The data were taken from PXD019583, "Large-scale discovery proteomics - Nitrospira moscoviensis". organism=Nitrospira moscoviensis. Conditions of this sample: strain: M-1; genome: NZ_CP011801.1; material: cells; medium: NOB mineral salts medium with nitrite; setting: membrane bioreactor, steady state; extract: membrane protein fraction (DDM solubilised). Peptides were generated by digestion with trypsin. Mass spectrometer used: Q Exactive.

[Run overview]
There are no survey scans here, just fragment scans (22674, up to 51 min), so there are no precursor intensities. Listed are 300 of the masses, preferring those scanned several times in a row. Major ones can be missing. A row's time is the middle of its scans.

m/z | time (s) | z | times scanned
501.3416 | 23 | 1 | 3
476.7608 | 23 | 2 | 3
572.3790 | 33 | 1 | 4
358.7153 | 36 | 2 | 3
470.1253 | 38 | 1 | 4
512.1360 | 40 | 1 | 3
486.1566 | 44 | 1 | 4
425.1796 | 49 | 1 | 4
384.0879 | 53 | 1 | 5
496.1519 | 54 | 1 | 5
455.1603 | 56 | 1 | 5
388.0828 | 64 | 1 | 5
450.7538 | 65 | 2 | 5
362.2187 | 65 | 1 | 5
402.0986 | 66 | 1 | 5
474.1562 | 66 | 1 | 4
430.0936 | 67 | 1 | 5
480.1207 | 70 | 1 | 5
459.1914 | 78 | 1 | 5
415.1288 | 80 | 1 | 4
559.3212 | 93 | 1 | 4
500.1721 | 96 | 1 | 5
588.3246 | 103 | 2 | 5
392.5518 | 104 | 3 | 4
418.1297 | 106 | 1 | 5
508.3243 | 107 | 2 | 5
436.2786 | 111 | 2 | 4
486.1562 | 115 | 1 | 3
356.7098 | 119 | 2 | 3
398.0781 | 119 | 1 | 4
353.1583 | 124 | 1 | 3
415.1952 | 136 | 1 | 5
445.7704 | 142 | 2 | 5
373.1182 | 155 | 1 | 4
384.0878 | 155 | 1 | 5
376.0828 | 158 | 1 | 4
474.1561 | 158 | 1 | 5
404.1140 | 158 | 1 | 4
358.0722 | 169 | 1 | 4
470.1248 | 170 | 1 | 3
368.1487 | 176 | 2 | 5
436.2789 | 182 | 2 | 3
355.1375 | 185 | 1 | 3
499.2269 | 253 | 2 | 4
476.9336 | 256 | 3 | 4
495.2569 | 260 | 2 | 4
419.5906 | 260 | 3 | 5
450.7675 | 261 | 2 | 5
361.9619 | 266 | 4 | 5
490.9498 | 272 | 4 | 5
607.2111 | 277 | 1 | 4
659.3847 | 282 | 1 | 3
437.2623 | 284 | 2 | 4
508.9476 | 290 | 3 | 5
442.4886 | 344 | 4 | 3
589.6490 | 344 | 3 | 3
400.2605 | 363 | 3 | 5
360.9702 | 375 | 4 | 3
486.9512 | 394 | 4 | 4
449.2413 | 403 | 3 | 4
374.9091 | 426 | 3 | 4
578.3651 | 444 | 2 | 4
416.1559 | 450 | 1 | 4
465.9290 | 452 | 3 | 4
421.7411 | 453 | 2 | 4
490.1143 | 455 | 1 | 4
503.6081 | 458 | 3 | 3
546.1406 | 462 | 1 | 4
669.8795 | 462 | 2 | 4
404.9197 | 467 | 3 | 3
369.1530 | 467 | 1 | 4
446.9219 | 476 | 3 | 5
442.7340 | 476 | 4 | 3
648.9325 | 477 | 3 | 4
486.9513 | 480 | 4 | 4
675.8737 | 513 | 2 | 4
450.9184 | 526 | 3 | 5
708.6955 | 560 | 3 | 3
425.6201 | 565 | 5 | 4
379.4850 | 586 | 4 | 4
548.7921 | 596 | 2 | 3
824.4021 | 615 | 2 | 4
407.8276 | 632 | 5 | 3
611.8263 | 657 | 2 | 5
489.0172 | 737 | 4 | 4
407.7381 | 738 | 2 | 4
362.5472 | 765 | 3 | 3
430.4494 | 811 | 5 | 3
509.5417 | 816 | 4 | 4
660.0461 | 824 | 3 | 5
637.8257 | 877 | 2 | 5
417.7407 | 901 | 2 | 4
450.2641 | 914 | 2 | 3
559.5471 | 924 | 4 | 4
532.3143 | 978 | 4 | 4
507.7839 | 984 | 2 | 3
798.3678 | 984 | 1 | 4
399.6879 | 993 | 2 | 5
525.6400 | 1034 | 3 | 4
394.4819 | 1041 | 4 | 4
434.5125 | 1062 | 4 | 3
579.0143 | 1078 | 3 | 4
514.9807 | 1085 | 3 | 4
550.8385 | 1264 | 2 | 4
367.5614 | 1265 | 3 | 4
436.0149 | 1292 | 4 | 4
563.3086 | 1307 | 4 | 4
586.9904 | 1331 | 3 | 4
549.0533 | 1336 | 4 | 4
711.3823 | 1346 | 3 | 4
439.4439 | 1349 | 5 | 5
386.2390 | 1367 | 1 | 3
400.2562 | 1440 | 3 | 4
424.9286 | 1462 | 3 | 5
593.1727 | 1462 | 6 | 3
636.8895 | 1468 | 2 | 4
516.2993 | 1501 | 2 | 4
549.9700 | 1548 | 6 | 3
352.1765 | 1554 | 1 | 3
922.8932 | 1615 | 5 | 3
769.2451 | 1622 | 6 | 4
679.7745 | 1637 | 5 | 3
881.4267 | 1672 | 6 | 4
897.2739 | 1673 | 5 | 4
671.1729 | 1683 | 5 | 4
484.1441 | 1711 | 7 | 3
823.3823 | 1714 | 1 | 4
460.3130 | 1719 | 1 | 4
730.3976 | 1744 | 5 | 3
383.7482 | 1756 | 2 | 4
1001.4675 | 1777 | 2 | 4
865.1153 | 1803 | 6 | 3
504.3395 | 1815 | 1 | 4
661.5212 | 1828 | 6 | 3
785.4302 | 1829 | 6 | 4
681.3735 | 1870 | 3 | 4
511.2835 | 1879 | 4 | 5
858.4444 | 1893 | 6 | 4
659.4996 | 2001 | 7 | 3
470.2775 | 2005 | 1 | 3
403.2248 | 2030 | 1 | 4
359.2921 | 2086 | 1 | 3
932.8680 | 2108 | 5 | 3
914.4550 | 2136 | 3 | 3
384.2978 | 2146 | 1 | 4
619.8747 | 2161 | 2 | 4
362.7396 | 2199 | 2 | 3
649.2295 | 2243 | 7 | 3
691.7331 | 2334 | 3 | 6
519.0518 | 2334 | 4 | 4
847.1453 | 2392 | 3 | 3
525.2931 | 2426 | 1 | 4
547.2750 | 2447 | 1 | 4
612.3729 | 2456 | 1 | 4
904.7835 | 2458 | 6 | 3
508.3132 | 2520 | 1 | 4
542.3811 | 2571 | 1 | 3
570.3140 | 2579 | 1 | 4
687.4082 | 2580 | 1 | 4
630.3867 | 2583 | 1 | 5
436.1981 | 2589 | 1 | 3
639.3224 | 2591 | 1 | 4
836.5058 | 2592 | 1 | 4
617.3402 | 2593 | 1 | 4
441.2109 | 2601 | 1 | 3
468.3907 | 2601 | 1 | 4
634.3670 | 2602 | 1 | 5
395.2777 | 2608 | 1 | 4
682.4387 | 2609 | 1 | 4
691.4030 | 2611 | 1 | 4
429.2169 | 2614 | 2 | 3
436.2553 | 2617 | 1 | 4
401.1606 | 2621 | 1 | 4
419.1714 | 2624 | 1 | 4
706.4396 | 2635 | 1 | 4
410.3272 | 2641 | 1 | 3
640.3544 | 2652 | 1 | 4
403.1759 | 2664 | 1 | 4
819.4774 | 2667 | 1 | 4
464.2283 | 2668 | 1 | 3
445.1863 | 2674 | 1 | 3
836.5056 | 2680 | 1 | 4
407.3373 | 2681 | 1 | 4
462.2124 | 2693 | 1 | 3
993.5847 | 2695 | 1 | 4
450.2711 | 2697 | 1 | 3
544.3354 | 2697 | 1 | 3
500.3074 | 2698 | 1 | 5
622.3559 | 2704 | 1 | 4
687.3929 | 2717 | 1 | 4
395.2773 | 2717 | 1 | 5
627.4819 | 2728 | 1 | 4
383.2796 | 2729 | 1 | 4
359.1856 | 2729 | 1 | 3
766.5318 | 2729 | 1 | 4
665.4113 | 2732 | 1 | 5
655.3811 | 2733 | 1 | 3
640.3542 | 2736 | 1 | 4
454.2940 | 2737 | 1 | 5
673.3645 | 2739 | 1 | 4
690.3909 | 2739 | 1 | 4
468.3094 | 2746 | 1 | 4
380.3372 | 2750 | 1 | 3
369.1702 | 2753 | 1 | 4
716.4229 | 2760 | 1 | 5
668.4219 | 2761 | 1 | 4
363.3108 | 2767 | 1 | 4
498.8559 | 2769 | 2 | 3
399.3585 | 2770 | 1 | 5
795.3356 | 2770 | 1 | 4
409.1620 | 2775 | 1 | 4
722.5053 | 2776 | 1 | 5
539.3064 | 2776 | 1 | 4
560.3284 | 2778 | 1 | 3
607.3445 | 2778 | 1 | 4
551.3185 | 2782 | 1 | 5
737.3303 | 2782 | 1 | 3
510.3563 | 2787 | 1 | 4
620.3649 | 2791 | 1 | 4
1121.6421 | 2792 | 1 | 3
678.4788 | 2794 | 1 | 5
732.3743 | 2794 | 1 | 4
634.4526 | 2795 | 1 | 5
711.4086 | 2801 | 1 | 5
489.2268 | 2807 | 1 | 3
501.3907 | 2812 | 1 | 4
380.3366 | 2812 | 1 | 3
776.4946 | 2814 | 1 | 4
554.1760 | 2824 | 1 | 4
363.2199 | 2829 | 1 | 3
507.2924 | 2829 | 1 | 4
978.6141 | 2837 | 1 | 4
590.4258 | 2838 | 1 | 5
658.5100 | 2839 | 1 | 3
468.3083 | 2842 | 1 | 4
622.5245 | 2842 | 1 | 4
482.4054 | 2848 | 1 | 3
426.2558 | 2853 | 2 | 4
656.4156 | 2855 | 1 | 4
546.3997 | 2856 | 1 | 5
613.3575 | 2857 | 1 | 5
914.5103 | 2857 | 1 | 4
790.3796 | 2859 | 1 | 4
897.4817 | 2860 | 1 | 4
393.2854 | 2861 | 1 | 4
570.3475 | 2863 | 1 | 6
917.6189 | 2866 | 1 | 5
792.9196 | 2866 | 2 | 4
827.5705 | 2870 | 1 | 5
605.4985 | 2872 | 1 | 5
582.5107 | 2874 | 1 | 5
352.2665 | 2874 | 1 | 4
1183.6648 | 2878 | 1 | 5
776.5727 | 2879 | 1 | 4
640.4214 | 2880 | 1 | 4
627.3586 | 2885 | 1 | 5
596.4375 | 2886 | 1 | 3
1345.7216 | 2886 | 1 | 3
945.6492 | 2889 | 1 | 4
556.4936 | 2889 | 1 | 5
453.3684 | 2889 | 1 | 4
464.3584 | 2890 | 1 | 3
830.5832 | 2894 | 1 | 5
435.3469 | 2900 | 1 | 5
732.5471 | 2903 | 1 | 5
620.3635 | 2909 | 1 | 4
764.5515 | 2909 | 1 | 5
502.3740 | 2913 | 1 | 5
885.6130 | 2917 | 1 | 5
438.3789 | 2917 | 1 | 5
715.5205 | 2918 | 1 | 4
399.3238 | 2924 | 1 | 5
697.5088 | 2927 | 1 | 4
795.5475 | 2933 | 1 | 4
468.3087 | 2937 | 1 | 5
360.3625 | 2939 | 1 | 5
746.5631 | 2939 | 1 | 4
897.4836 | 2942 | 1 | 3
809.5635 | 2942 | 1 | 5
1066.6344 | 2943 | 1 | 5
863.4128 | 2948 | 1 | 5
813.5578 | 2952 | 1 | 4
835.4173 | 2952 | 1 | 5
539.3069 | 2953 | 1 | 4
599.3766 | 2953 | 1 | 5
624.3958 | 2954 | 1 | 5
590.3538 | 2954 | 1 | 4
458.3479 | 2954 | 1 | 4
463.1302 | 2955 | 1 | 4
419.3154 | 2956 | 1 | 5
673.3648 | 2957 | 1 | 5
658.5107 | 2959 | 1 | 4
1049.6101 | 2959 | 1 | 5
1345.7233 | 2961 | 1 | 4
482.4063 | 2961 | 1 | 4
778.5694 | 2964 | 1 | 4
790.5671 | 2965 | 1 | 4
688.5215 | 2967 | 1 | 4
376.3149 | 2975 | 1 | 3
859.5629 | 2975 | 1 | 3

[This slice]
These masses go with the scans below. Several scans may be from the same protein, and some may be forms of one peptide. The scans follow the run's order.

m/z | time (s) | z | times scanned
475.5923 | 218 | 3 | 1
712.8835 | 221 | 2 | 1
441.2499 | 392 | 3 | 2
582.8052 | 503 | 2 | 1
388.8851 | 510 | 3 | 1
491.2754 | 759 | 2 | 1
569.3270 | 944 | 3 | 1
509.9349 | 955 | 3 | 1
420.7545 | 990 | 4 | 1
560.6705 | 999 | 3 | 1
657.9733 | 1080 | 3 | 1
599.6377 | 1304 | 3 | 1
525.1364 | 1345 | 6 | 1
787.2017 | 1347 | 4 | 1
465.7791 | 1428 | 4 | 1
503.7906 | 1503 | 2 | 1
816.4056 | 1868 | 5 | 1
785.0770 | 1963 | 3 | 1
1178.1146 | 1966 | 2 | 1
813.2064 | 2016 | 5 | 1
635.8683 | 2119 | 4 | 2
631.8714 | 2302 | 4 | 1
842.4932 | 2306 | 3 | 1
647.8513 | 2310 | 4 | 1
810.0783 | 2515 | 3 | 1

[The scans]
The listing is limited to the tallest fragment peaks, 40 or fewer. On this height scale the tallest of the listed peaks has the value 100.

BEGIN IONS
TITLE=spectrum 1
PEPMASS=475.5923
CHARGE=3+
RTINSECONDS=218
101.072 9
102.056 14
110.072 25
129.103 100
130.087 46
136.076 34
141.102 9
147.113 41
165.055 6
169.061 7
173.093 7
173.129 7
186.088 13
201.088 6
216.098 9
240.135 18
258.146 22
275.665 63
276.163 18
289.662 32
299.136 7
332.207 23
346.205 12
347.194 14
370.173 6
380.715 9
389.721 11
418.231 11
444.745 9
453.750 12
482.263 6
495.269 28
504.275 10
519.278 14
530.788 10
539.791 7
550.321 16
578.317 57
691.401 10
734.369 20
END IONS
Annotation: y1 +K at 147.11 | y3 +AE at 347.19 | y4 +A at 418.23 | y5 +T at 519.28 | y7 +SQ at 734.37 | b5 at 578.32 | b5²⁺ at 289.66 | b6 +L at 691.40 | b6²⁺ at 346.21 | b7²⁺ +S at 389.72 | b8²⁺ +Q at 453.75 | b9²⁺ +T at 504.28 | b10²⁺ +A at 539.79 | y1-H2O at 129.10 | y1-NH3 at 130.09 | y2-H2O at 258.15 | b7-H2O²⁺ at 380.72 | b8-H2O²⁺ at 444.75 | b9-H2O²⁺ at 495.27 | b10-H2O²⁺ at 530.79 | a5 at 550.32 | int TA at 173.09 | int AE at 201.09 | int SQ at 216.10 | imm(Q) at 101.07 | imm(E) at 102.06 | imm(H) at 110.07
Possible identities:
1. VQRGHLSQTAAEK (99%)
Protein: Urease subunit alpha (ureC, A0A0K2G9Q9)

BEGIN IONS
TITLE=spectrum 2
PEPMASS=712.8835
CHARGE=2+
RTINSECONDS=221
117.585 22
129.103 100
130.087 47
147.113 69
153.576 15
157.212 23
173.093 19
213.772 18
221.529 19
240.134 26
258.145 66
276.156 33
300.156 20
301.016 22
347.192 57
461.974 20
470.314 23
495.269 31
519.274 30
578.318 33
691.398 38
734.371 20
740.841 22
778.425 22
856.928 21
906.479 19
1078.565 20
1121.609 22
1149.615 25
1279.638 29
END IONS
Same neutral mass as scan 1, in a different charge state and at about the same time. Recurring here: that scan's b5, b6, y1, y3, y5 and y7.
Annotation: y1 +K at 147.11 | y2 +E at 276.16 | y3 +A at 347.19 | y5 +TA at 519.27 | y7 +SQ at 734.37 | b5 at 578.32 | b6 +L at 691.40 | b7 +S at 778.43 | b8 +Q at 906.48 | b10 +TA at 1078.57 | b11 +A at 1149.62 | y1-H2O at 129.10 | y1-NH3 at 130.09 | y2-H2O at 258.15 | b9-H2O²⁺ at 495.27 | int TA at 173.09
Possible identities:
1. VQRGHLSQTAAEK (99%)
Protein: Urease subunit alpha (ureC, A0A0K2G9Q9)

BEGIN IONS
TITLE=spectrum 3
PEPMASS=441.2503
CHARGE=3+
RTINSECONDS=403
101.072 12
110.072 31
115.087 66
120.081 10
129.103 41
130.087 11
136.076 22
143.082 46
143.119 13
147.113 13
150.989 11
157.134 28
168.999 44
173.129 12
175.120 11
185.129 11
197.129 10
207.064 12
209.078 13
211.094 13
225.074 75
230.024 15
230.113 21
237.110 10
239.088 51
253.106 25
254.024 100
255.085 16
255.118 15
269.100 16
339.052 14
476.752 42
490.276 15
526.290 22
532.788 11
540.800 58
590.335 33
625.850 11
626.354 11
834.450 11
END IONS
Annotation: y1 +K at 147.11 | y8²⁺ at 490.28 | y9²⁺ +T at 540.80 | y10²⁺ +V at 590.34 | y11²⁺ +A at 625.85 | b2 +AA at 143.08 | y1-H2O at 129.10 | y1-NH3 at 130.09 | a2 at 115.09 | int ATG at 230.11 | imm(Q) at 101.07 | imm(Y) at 136.08 | y11²⁺ M+1 at 626.35
Possible identities:
1. AAVTQYATGRRK (90%)
Protein: Small ribosomal subunit protein uS9 (rpsI, A0A0K2GB35)

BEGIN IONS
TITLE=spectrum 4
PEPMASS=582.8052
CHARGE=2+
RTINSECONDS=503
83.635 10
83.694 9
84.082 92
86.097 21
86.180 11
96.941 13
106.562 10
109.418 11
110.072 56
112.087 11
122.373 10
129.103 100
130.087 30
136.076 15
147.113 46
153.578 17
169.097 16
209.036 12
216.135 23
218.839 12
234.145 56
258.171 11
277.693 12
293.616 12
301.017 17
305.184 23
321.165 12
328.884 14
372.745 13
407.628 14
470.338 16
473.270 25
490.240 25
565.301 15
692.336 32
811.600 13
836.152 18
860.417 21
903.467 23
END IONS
Annotation: y1 +K at 147.11 | y2 +S at 234.15 | y3 +A at 305.18 | y5 +PA at 473.27 | b4 at 490.24 | b6 +TT at 692.34 | b8 +PA at 860.42 | y1-H2O at 129.10 | y1-NH3 at 130.09 | y2-H2O at 216.14 | imm(K-NH3) at 84.08 | imm(R-NH3) at 112.09
Possible identities:
1. RFADTTPAASK (95%)
Protein: histidine kinase (NITMOv2_3271, A0A0K2GFN3)

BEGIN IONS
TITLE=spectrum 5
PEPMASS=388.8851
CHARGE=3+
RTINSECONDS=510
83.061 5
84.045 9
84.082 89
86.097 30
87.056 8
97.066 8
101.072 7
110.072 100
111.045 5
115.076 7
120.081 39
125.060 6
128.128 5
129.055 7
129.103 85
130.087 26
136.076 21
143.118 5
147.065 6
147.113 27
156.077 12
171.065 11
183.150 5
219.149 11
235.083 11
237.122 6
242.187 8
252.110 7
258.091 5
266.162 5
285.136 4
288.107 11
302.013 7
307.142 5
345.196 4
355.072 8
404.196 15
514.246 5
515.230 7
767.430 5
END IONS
Annotation: y1 +K at 147.11 | b2 +NH at 252.11 | y1-H2O at 129.10 | y1-NH3 at 130.09 | y2-H2O at 266.16 | b2-NH3 at 235.08 | a1 at 87.06 | imm(K-NH3) at 84.08 | imm(L/I) at 86.10 | imm(H) at 110.07 | imm(F) at 120.08
Possible identities:
1. NHVRNIFHK (90%)
Protein: Transcriptional regulatory protein LiaR (liaR, A0A0K2G7I0)

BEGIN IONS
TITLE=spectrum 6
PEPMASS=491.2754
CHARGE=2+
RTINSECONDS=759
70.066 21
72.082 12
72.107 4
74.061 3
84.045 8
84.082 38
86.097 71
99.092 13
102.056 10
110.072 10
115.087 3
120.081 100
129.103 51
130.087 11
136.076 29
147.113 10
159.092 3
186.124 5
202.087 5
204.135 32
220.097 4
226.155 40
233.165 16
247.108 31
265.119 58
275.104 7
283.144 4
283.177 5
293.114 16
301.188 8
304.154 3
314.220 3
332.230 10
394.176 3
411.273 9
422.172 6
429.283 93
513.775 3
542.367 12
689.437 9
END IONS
Annotation: y1 +K at 147.11 | y2 +G at 204.14 | y3 +K at 332.23 | y4 +P at 429.28 | y5 +I at 542.37 | y6 +F at 689.44 | b2 +EY at 293.11 | y1-H2O at 129.10 | y1-NH3 at 130.09 | y2-H2O at 186.12 | y3-H2O at 314.22 | y4-H2O at 411.27 | b2-H2O at 275.10 | b3-H2O at 422.17 | a1 at 102.06 | a2 at 265.12 | int PK at 226.16 | int PKG at 283.18 | imm(P) at 70.07 | imm(E-H2O) at 84.05 | imm(K-NH3) at 84.08 | imm(L/I) at 86.10 | imm(F) at 120.08 | imm(Y) at 136.08
Possible identities:
1. EYFIPKGK (99%)
Protein: DNA-directed RNA polymerase subunit beta' (rpoC, A0A0K2G9J9)

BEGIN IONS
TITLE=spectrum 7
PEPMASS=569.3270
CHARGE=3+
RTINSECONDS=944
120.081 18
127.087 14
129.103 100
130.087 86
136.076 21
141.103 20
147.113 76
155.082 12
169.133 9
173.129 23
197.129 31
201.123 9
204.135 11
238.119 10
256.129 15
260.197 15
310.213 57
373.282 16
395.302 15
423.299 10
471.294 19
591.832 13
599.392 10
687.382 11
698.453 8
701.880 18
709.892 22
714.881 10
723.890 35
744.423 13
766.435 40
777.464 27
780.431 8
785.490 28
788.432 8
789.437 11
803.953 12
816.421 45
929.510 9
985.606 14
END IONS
Annotation: y1 +K at 147.11 | y2 +I at 260.20 | y6 at 777.46 | y14²⁺ at 803.95 | b2 +VT at 201.12 | b7 at 687.38 | b8 +E at 816.42 | b9 +L at 929.51 | b11²⁺ +PR at 591.83 | b13²⁺ +YT at 723.89 | b14²⁺ +I at 780.43 | y1-H2O at 129.10 | y1-NH3 at 130.09 | y13-H2O²⁺ at 744.42 | b13-H2O²⁺ at 714.88 | a2 at 173.13 | a8 at 788.43 | imm(Y) at 136.08
Possible identities:
1. VTTRASAELPRYTIK (99%)
Protein: Lipoprotein (NITMOv2_0841, A0A0K2G8H7)

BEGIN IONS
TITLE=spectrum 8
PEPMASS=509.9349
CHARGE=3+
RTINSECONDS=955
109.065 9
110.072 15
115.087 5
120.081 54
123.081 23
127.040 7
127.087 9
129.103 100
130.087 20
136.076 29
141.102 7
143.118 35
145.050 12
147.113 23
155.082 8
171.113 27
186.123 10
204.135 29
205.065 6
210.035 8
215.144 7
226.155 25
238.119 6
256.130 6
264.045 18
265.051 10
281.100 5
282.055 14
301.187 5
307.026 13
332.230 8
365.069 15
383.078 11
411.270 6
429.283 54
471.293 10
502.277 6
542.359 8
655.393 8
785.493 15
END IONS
Relative to scan 6, this peptide measures about 546.25 Da heavier. Recurring here: that scan's y1, y2, y3 and y4.
Annotation: y1 +K at 147.11 | y2 +G at 204.14 | y3 +K at 332.23 | y4 +P at 429.28 | y4²⁺ at 215.14 | b2 +M(ox)G at 205.07 | y1-H2O at 129.10 | y1-NH3 at 130.09 | y2-H2O at 186.12 | y4-H2O at 411.27 | imm(F) at 120.08 | imm(Y) at 136.08
Possible identities:
1. M(ox)GDVKEYFIPKGK (99%)
Protein: DNA-directed RNA polymerase subunit beta' (rpoC, A0A0K2G9J9)

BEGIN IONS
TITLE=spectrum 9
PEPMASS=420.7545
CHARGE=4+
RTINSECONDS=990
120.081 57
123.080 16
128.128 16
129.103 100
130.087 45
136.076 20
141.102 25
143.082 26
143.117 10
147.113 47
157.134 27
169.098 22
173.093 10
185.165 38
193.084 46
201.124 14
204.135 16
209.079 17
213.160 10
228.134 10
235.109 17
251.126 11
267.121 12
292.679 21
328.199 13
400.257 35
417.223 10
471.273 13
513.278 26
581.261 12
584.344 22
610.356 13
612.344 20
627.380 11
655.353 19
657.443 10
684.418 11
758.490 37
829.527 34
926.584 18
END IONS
Annotation: y1 +K at 147.11 | y5 at 657.44 | y6 +T at 758.49 | y7 +A at 829.53 | y8 +P at 926.58 | b2 +AA at 143.08 | b6 at 655.35 | y1-H2O at 129.10 | y1-NH3 at 130.09 | int LERN at 513.28
Possible identities:
1. AALERNVPATLRLQK (99%)
Protein: Urease subunit alpha (ureC, A0A0K2G9Q9)

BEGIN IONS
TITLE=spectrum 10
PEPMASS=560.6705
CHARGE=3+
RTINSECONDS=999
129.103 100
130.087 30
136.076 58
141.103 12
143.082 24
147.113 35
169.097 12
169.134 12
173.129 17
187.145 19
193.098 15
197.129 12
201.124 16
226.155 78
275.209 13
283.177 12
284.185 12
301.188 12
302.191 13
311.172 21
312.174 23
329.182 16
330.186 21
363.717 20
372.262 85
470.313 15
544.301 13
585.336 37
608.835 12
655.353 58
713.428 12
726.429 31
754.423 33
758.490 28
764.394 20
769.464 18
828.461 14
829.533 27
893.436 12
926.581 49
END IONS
Same neutral mass as scan 9, in a different charge state and at about the same time. The peaks in common include scan 9's b2, b6, y1, y6, y7 and y8.
Annotation: y1 +K at 147.11 | y6 at 758.49 | y7 +A at 829.53 | y8 +P at 926.58 | y13²⁺ at 769.46 | b2 +AA at 143.08 | b6 at 655.35 | b7 +V at 754.42 | y1-H2O at 129.10 | y1-NH3 at 130.09 | a7 at 726.43 | int NVP at 311.17
Possible identities:
1. AALERNVPATLRLQK (90%)
Protein: Urease subunit alpha (ureC, A0A0K2G9Q9)

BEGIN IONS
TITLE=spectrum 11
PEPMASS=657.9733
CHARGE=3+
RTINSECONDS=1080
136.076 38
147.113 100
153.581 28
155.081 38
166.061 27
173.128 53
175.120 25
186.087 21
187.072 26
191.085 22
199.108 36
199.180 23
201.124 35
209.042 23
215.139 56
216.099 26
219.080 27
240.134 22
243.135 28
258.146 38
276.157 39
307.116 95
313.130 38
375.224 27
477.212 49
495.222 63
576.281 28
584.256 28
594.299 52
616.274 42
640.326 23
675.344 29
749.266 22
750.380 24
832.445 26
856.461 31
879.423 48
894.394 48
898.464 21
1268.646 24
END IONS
Annotation: y1 +K at 147.11 | y2 +E at 276.16 | y3 +V at 375.22 | y8 at 894.39 | b4 at 495.22 | b5 +V at 594.30 | b7 +VG at 750.38 | b8 +E at 879.42 | y2-H2O at 258.15 | b4-H2O at 477.21 | b5-H2O at 576.28 | b6-H2O at 675.34
Possible identities:
1. EDIHVVGEAQDGM(ox)EAVEK (90%)
Protein: Transcriptional regulatory protein LiaR (liaR, A0A0K2G7I0)

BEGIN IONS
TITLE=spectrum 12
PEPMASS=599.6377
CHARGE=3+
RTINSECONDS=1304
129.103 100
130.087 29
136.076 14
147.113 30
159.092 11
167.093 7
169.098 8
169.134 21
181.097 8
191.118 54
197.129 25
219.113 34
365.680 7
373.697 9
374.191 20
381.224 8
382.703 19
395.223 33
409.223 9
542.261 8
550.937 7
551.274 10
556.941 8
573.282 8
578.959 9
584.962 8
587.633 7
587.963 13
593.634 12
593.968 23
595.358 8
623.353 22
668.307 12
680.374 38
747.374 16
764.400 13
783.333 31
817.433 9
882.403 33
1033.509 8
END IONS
Annotation: y1 +K at 147.11 | y9²⁺ at 542.26 | y1-H2O at 129.10 | y1-NH3 at 130.09 | precursor-H2O³⁺ at 593.63 | precursor-NH3³⁺ at 593.97
Possible identities:
1. SDIAITIFGEDM(ox)DILK (50%)
2. anything else (50%)
Protein: Cation efflux system protein CzcA (czcA, A0A0K2GED4), if the peptide is right

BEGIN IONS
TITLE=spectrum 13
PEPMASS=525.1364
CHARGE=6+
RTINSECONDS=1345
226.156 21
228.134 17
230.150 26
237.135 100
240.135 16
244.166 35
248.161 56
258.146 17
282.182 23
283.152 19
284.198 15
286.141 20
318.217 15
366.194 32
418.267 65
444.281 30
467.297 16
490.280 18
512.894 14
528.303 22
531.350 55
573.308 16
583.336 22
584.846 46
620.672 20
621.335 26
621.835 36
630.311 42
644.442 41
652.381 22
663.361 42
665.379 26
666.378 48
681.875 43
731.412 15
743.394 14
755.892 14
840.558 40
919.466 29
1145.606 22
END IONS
Annotation: y2 +TK at 248.16 | y4 +GI at 418.27 | y5 +L at 531.35 | y6 +L at 644.44 | y8 +PV at 840.56 | b2 +HV at 237.14 | b12²⁺ at 755.89 | y2-H2O at 230.15 | b3-H2O at 366.19 | int PAL at 282.18 | int LLG at 284.20 | int PALGK at 467.30
Possible identities:
1. HVFEKENERVLESGGKPALGKPVLLGITK (90%)
Protein: DNA-directed RNA polymerase subunit beta' (rpoC, A0A0K2G9J9)

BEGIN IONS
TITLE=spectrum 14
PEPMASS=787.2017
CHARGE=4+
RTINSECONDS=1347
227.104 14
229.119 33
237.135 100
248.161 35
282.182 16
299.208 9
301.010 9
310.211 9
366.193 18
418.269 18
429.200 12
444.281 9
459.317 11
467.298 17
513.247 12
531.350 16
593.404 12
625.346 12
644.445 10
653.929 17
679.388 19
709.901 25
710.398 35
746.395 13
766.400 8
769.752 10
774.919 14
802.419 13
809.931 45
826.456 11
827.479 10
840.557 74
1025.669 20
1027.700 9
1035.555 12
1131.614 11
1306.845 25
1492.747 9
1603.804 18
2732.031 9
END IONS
Same neutral mass as scan 13, in a different charge state and at about the same time. Shared peaks include that scan's b2, y2, y4, y5, y6 and y8.
Annotation: y2 +TK at 248.16 | y4 +GI at 418.27 | y5 +L at 531.35 | y6 +L at 644.45 | y8 +PV at 840.56 | y10 +GK at 1025.67 | y13 +PAL at 1306.85 | y13²⁺ at 653.93 | b2 +HV at 237.14 | b4 +FE at 513.25 | b3-H2O at 366.19 | b12-H2O at 1492.75 | int PAL at 282.18 | int LGK at 299.21 | int PVL at 310.21 | int PALGK at 467.30 | int PVLLGI at 593.40
Possible identities:
1. HVFEKENERVLESGGKPALGKPVLLGITK (90%)
Protein: DNA-directed RNA polymerase subunit beta' (rpoC, A0A0K2G9J9)

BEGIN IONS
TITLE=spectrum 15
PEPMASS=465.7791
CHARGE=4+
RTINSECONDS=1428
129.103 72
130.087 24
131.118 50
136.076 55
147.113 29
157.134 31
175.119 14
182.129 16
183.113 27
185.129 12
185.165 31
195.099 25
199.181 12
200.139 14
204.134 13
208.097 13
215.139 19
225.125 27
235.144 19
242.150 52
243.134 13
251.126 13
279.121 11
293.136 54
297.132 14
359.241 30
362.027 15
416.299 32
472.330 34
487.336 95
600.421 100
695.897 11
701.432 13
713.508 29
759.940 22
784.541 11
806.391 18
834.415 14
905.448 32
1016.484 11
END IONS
Annotation: y1 +K at 147.11 | y3 +IR at 416.30 | y4 +A at 487.34 | y5 +L at 600.42 | y6 +I at 713.51 | y7 +A at 784.54 | y13²⁺ at 759.94 | b2 +LQ at 242.15 | y1-H2O at 129.10 | y1-NH3 at 130.09 | y3-NH3²⁺ at 200.14 | b2-NH3 at 225.13 | int AI-CO at 157.13 | int AI at 185.13 | imm(Y) at 136.08
Possible identities:
1. LQVYDRTQAAILAIRK selected as M+1 (99%)
Protein: Transcriptional regulatory protein LiaR (liaR, A0A0K2G7I0)

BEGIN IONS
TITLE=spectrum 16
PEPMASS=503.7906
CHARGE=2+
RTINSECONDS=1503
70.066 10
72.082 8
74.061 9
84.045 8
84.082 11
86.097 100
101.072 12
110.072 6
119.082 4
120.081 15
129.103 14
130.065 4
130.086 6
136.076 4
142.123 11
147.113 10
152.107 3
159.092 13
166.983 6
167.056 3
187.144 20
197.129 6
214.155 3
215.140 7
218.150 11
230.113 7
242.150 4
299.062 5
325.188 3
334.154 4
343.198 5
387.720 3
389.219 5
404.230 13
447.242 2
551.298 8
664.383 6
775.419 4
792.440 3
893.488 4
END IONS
Annotation: y1 +K at 147.11 | y2 +A at 218.15 | y3 +W at 404.23 | y4 +F at 551.30 | y5 +L at 664.38 | y6 +Q at 792.44 | y7 +T at 893.49 | b2 +IT at 215.14 | b3 +Q at 343.20 | y1-H2O at 129.10 | y1-NH3 at 130.09 | y6-NH3 at 775.42 | b2-H2O at 197.13 | b3-H2O at 325.19 | a2 at 187.14 | int QL-CO at 214.16 | int TQ at 230.11 | int QL at 242.15 | int FW at 334.15 | int QLF at 389.22 | int LFW at 447.24 | imm(T) at 74.06 | imm(Q-NH3) at 84.05 | imm(K-NH3) at 84.08 | imm(L/I) at 86.10 | imm(Q) at 101.07 | imm(F) at 120.08 | imm(W) at 159.09
Possible identities:
1. ITQLFWAK (99%)
Protein: Lipoprotein (NITMOv2_0841, A0A0K2G8H7)

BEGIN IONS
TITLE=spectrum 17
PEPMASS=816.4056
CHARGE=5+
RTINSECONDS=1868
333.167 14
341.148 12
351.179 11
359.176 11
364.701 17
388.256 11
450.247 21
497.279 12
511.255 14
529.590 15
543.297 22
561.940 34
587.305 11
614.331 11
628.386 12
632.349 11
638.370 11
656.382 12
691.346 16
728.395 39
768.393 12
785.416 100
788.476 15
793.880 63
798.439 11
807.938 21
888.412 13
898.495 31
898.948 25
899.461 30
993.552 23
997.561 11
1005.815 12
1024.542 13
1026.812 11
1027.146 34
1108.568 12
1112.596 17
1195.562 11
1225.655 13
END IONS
Annotation: y3 +LQK at 388.26 | y6 +PNE at 728.40 | y6²⁺ at 364.70 | y7 +G at 785.42 | y8 +L at 898.50 | y9 +V at 997.56 | y10 +D at 1112.60 | b3 +HVN at 351.18 | b4 +V at 450.25 | b5 +H at 587.31 | b14²⁺ at 793.88 | b14³⁺ at 529.59 | b15³⁺ +P at 561.94 | b16²⁺ +L at 898.95 | b28³⁺ at 1026.81 | y7-NH3 at 768.39 | b3-H2O at 333.17 | int PNE at 341.15 | int PHDILD at 691.35 | b28³⁺ M+1 at 1027.15
Possible identities:
1. HVNVHEGDWVRAGEPLM(ox)DGSANPHDILDVLGPNELQK selected as M+3 (85%)
2. anything else (15%)
Protein: DNA-directed RNA polymerase subunit beta' (rpoC, A0A0K2G9J9)

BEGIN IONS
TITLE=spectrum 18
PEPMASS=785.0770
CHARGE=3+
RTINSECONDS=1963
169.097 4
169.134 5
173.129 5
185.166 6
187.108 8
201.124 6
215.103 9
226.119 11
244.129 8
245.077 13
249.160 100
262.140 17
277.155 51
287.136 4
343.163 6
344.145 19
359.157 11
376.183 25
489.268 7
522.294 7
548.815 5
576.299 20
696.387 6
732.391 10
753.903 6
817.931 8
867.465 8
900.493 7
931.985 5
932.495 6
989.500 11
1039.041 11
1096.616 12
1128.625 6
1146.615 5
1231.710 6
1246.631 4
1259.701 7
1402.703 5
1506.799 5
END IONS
Annotation: y2 +DK at 262.14 | y3 +N at 376.18 | y4 +I at 489.27 | y5 +S at 576.30 | y7 +GV at 732.39 | y12²⁺ at 696.39 | y13 +D at 1506.80 | y13²⁺ at 753.90 | y14²⁺ +Q at 817.93 | y15²⁺ +V at 867.47 | y16²⁺ +E at 931.99 | y18²⁺ +VD at 1039.04 | b2 +YL at 277.16 | y2-H2O at 244.13 | y3-NH3 at 359.16 | a2 at 249.16 | int VS-H2O at 169.10 | int SI-CO at 173.13 | int VS at 187.11 | int SI at 201.12 | int VD at 215.10 | int DE at 245.08 | int VQD at 343.16 | int VDE at 344.15 | y16²⁺ M+1 at 932.50
Possible identities:
1. YLVDEVQDVYRLQGVSINDK (99%)
Protein: DNA-directed RNA polymerase subunit beta' (rpoC, A0A0K2G9J9)

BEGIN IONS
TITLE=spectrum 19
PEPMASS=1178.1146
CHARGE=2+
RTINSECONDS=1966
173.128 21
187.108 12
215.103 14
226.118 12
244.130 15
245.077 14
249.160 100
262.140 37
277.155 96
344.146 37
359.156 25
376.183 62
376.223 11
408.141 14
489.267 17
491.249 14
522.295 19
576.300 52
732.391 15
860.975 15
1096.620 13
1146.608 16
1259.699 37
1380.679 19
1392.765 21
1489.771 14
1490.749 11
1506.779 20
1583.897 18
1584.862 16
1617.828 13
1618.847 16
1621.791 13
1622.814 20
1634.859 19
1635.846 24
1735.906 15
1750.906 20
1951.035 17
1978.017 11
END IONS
Annotation: y2 +DK at 262.14 | y3 +N at 376.18 | y4 +I at 489.27 | y5 +S at 576.30 | y7 +GV at 732.39 | y13 at 1506.78 | y14 +Q at 1634.86 | b2 +YL at 277.16 | b3 +V at 376.22 | b4 +D at 491.25 | b11 at 1380.68 | b17 at 1978.02 | y2-H2O at 244.13 | y3-NH3 at 359.16 | y13-NH3 at 1489.77 | y14-NH3 at 1617.83 | a2 at 249.16 | int VS at 187.11 | int VD at 215.10 | int DE at 245.08 | int VDE at 344.15
Possible identities:
1. YLVDEVQDVYRLQGVSINDK selected as M+2 (95%)
Protein: DNA-directed RNA polymerase subunit beta' (rpoC, A0A0K2G9J9)

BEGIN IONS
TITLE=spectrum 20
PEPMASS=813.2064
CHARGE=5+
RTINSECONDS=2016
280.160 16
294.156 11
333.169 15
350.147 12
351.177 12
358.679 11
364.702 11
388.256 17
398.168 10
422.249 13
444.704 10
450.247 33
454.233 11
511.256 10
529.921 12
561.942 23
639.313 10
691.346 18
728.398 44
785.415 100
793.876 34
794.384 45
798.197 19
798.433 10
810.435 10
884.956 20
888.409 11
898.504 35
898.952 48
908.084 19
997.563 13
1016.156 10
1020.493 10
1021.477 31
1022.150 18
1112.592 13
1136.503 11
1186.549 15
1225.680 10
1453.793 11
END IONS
Annotation: y3 +LQK at 388.26 | y6 +PNE at 728.40 | y6²⁺ at 364.70 | y7 +G at 785.42 | y8 +L at 898.50 | y9 +V at 997.56 | y10 +D at 1112.59 | y11 +L at 1225.68 | y13 +DI at 1453.79 | b3 +HVN at 351.18 | b4 +V at 450.25 | b5²⁺ +H at 294.16 | b6²⁺ +E at 358.68 | b8 +GD at 888.41 | b8²⁺ at 444.70 | b14²⁺ at 793.88 | b15³⁺ +P at 561.94 | b16²⁺ +L at 898.95 | b22²⁺ at 1186.55 | b28³⁺ at 1021.48 | b3-H2O at 333.17 | a4 at 422.25 | int PHD at 350.15 | int GPNE at 398.17 | int PNEL at 454.23 | int PHDILD at 691.35 | b14²⁺ M+1 at 794.38
Possible identities:
1. HVNVHEGDWVRAGEPLMDGSANPHDILDVLGPNELQK selected as M+3 (90%)
Protein: DNA-directed RNA polymerase subunit beta' (rpoC, A0A0K2G9J9)

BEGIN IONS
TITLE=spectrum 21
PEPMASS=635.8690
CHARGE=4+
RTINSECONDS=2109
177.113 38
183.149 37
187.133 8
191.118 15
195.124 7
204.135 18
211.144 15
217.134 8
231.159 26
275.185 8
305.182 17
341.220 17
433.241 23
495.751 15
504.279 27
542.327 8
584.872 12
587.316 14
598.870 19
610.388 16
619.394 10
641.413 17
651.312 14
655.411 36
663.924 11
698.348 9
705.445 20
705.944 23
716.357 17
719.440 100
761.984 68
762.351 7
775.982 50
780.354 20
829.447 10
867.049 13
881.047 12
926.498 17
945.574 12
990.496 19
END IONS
Annotation: y2 +GK at 204.14 | y3 +T at 305.18 | y5 +GA at 433.24 | y6 +A at 504.28 | y7 +M(ox) at 651.31 | y8 +E at 780.35 | y10 +PL at 990.50 | y10²⁺ at 495.75 | b9²⁺ at 542.33 | b10²⁺ +I at 598.87 | b11²⁺ +I at 655.41 | b12²⁺ +Q at 719.44 | b13²⁺ +L at 775.98 | b15²⁺ +PL at 881.05 | b16²⁺ +E at 945.57 | y7-CH4SO at 587.32 | y8-CH4SO at 716.36 | y8-H2O at 762.35 | y9-CH4SO at 829.45 | y10-CH4SO at 926.50 | a2 at 191.12 | int LP-CO at 183.15 | int LP at 211.14
Possible identities:
1. AFPRLTLRQIIQLPLEM(ox)AGATGK (99%)
Protein: Small ribosomal subunit protein uS9 (rpsI, A0A0K2GB35)

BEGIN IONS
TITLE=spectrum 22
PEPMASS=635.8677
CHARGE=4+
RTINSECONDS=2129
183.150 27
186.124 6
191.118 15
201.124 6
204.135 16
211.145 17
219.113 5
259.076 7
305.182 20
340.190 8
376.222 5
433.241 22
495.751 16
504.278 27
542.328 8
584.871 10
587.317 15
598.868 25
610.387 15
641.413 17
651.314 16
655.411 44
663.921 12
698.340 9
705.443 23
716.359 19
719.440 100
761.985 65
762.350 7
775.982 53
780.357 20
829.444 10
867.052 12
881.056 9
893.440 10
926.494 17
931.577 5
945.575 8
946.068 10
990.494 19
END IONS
The same precursor as scan 21 and at about the same time. The peaks in common include scan 21's y2, y3, y5, y6, y7, y8, y10 and y10²⁺.
Annotation: y2 +GK at 204.14 | y3 +T at 305.18 | y4 +A at 376.22 | y5 +G at 433.24 | y6 +A at 504.28 | y7 +M(ox) at 651.31 | y8 +E at 780.36 | y9 +L at 893.44 | y10 +P at 990.49 | y10²⁺ at 495.75 | b2 +AF at 219.11 | b9²⁺ at 542.33 | b10²⁺ +I at 598.87 | b11²⁺ +I at 655.41 | b12²⁺ +Q at 719.44 | b13²⁺ +L at 775.98 | b15²⁺ +PL at 881.06 | b16²⁺ +E at 945.58 | y2-H2O at 186.12 | y7-CH4SO at 587.32 | y8-CH4SO at 716.36 | y8-H2O at 762.35 | y9-CH4SO at 829.44 | y10-CH4SO at 926.49 | a2 at 191.12 | int LP-CO at 183.15 | int LP at 211.15 | int PLE at 340.19 | b16²⁺ M+1 at 946.07
Possible identities:
1. AFPRLTLRQIIQLPLEM(ox)AGATGK (99%)
Protein: Small ribosomal subunit protein uS9 (rpsI, A0A0K2GB35)

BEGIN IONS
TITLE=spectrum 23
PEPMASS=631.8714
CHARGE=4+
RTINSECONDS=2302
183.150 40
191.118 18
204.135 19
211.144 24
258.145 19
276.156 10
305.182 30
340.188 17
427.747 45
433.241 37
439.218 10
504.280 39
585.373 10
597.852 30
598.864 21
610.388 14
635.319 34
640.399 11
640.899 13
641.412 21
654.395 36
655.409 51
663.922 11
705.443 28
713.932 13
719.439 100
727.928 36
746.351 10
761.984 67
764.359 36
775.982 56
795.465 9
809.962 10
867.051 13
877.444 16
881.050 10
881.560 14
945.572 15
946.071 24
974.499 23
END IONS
Compared with scan 22, this peptide measures about 15.99 Da lighter. Shared peaks include that scan's b12²⁺, b13²⁺, b15²⁺, b16²⁺, y2, y3, y5 and y6. Moved by the same mass: that scan's y7 to 635.32, y8 to 764.36, y9 to 877.44, y10 to 974.50.
Annotation: y2 +GK at 204.14 | y3 +T at 305.18 | y5 +GA at 433.24 | y6 +A at 504.28 | y7 +M at 635.32 | y8 +E at 764.36 | y9 +L at 877.44 | y10 +P at 974.50 | b10²⁺ at 598.86 | b11²⁺ +I at 655.41 | b12²⁺ +Q at 719.44 | b13²⁺ +L at 775.98 | b15²⁺ +PL at 881.05 | b16²⁺ +E at 945.57 | y8-H2O at 746.35 | a2 at 191.12 | int LP-CO at 183.15 | int LP at 211.14 | int PLE at 340.19 | b16²⁺ M+1 at 946.07
Possible identities:
1. AFPRLTLRQIIQLPLEMAGATGK (90%)
Protein: Small ribosomal subunit protein uS9 (rpsI, A0A0K2GB35)

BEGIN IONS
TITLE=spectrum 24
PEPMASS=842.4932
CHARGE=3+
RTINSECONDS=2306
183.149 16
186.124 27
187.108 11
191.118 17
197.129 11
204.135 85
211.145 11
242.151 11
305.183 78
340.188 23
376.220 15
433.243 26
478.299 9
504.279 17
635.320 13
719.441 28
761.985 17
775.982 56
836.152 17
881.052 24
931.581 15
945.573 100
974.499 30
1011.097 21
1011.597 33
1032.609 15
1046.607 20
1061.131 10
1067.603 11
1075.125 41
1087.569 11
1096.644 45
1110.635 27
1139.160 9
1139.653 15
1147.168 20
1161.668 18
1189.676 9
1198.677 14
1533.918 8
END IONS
Annotation: y2 +GK at 204.14 | y3 +T at 305.18 | y4 +A at 376.22 | y5 +G at 433.24 | y6 +A at 504.28 | y7 +M at 635.32 | y10 +PLE at 974.50 | b8²⁺ at 478.30 | b12²⁺ at 719.44 | b13²⁺ +L at 775.98 | b15²⁺ +PL at 881.05 | b16²⁺ +E at 945.57 | b17²⁺ +M at 1011.10 | b18²⁺ +A at 1046.61 | b19²⁺ +G at 1075.13 | b20²⁺ +A at 1110.64 | b22²⁺ +TG at 1189.68 | y2-H2O at 186.12 | y2-NH3 at 187.11 | y20-NH3²⁺ at 1096.64 | b13-NH3 at 1533.92 | a2 at 191.12 | precursor-H2O³⁺ at 836.15 | int LP-CO at 183.15 | int LP at 211.15 | int QI at 242.15 | int PLE at 340.19 | b17²⁺ M+1 at 1011.60
Possible identities:
1. AFPRLTLRQIIQLPLEMAGATGK selected as M+1 (99%)
Protein: Small ribosomal subunit protein uS9 (rpsI, A0A0K2GB35)

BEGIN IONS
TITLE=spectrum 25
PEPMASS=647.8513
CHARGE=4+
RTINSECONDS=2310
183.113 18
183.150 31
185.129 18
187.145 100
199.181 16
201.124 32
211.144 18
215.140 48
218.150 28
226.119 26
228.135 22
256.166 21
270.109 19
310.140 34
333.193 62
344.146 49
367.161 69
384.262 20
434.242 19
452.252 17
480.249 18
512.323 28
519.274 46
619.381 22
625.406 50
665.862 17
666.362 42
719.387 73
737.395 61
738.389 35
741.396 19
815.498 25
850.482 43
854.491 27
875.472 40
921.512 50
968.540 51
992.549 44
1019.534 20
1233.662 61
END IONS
Annotation: y2 +WK at 333.19 | y3 +W at 519.27 | y5 +SL at 719.39 | y7 +GV at 875.47 | b2 +TL at 215.14 | b6 at 741.40 | b7 +L at 854.49 | b10 +HLE at 1233.66 | b11²⁺ +P at 665.86 | a2 at 187.15 | int GLG at 228.14 | int PDG at 270.11 | int PPD at 310.14 | int PPDG at 367.16 | int PPDGL at 480.25 | b11²⁺ M+1 at 666.36
Possible identities:
1. TLFLEHLHLEPPDGLGVSLWWK selected as M+1 (90%)
Protein: Uncharacterized protein (NITMOv2_0736, A0A0K2G984)

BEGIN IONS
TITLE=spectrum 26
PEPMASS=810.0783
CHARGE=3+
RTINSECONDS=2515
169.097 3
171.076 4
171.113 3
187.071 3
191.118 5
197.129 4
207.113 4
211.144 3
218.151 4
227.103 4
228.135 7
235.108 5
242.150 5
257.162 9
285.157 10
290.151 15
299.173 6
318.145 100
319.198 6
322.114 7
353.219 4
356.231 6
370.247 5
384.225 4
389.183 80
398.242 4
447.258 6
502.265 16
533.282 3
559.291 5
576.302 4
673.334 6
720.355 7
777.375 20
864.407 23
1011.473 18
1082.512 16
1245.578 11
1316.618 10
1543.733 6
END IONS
Annotation: y2 +AK at 218.15 | y3 +T at 319.20 | y4 +Q at 447.26 | y5 +E at 576.30 | y7 +GS at 720.36 | y8 +G at 777.38 | y9 +S at 864.41 | y10 +F at 1011.47 | y11 +A at 1082.51 | y12 +Y at 1245.58 | y13 +A at 1316.62 | y16 +GGL at 1543.73 | b2 +(fo)-AA at 171.08 | b3 +F at 318.15 | b4 +A at 389.18 | b5 +I at 502.27 | b6 +G at 559.29 | b8 +GG at 673.33 | a3 at 290.15 | int IG at 171.11 | int AY-CO at 207.11 | int IGG at 228.14 | int AY at 235.11 | int AIG at 242.15 | int IGGG at 285.16 | int AIGG at 299.17
Possible identities:
1. (fo)-AAFAIGGGIVGGLAYAFSGGSEQTAK (90%)
Protein: Uncharacterized protein (NITMOv2_0186, A0A0K2G6M7)

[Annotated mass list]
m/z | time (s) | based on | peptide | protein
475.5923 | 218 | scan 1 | VQRGHLSQTAAEK | ureC
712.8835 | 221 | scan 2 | VQRGHLSQTAAEK | ureC
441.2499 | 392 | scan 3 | AAVTQYATGRRK | rpsI
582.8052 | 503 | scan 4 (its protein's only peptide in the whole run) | RFADTTPAASK | histidine kinase (A0A0K2GFN3) (rests on one peptide)
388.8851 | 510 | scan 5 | NHVRNIFHK | liaR
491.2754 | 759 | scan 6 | EYFIPKGK | rpoC
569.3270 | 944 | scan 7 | VTTRASAELPRYTIK | Lipoprotein (A0A0K2G8H7)
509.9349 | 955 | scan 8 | M(ox)GDVKEYFIPKGK | rpoC
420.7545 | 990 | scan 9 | AALERNVPATLRLQK | ureC
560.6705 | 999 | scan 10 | AALERNVPATLRLQK | ureC
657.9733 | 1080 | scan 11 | EDIHVVGEAQDGM(ox)EAVEK | liaR
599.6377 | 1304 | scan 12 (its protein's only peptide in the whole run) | SDIAITIFGEDM(ox)DILK (only a guess) | czcA, if the peptide is right (rests on one peptide)
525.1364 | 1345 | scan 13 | HVFEKENERVLESGGKPALGKPVLLGITK | rpoC
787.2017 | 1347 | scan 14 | HVFEKENERVLESGGKPALGKPVLLGITK | rpoC
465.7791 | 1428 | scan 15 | LQVYDRTQAAILAIRK selected as M+1 | liaR
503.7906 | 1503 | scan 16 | ITQLFWAK | Lipoprotein (A0A0K2G8H7)
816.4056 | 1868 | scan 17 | HVNVHEGDWVRAGEPLM(ox)DGSANPHDILDVLGPNELQK selected as M+3 | rpoC
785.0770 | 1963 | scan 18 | YLVDEVQDVYRLQGVSINDK | rpoC
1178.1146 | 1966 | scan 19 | YLVDEVQDVYRLQGVSINDK selected as M+2 | rpoC
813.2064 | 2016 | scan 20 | HVNVHEGDWVRAGEPLMDGSANPHDILDVLGPNELQK selected as M+3 | rpoC
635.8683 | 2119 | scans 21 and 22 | AFPRLTLRQIIQLPLEM(ox)AGATGK | rpsI
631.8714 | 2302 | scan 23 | AFPRLTLRQIIQLPLEMAGATGK | rpsI
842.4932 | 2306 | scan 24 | AFPRLTLRQIIQLPLEMAGATGK selected as M+1 | rpsI
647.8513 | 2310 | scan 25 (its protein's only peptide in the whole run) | TLFLEHLHLEPPDGLGVSLWWK selected as M+1 | Uncharacterized protein (A0A0K2G984) (rests on one peptide)
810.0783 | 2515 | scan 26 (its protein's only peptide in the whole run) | (fo)-AAFAIGGGIVGGLAYAFSGGSEQTAK | Uncharacterized protein (A0A0K2G6M7) (rests on one peptide)

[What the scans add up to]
- Scans 1, 2, 9 and 10: 2 peptides of Urease subunit alpha (ureC, A0A0K2G9Q9). These scans cover residues 386-398 and 503-517 of its 575 residues.
- Scans 3, 21, 22, 23 and 24: 2 peptides of Small ribosomal subunit protein uS9 (rpsI, A0A0K2GB35). These scans cover residues 2-13 and 38-60 of its 130 residues.
- Scans 5, 11 and 15: 3 peptides of Transcriptional regulatory protein LiaR (liaR, A0A0K2G7I0). These scans cover residues 27-44 and 190-214 of its 223 residues.
- Scans 6, 8, 13, 14, 17, 18, 19 and 20: 5 peptides of DNA-directed RNA polymerase subunit beta' (rpoC, A0A0K2G9J9). These scans cover residues 1171-1240 and 1272-1300 of its 1395 residues.
- Scans 7 and 16: 2 peptides of Lipoprotein (NITMOv2_0841, A0A0K2G8H7). These scans cover residues 31-45 and 105-112 of its 244 residues.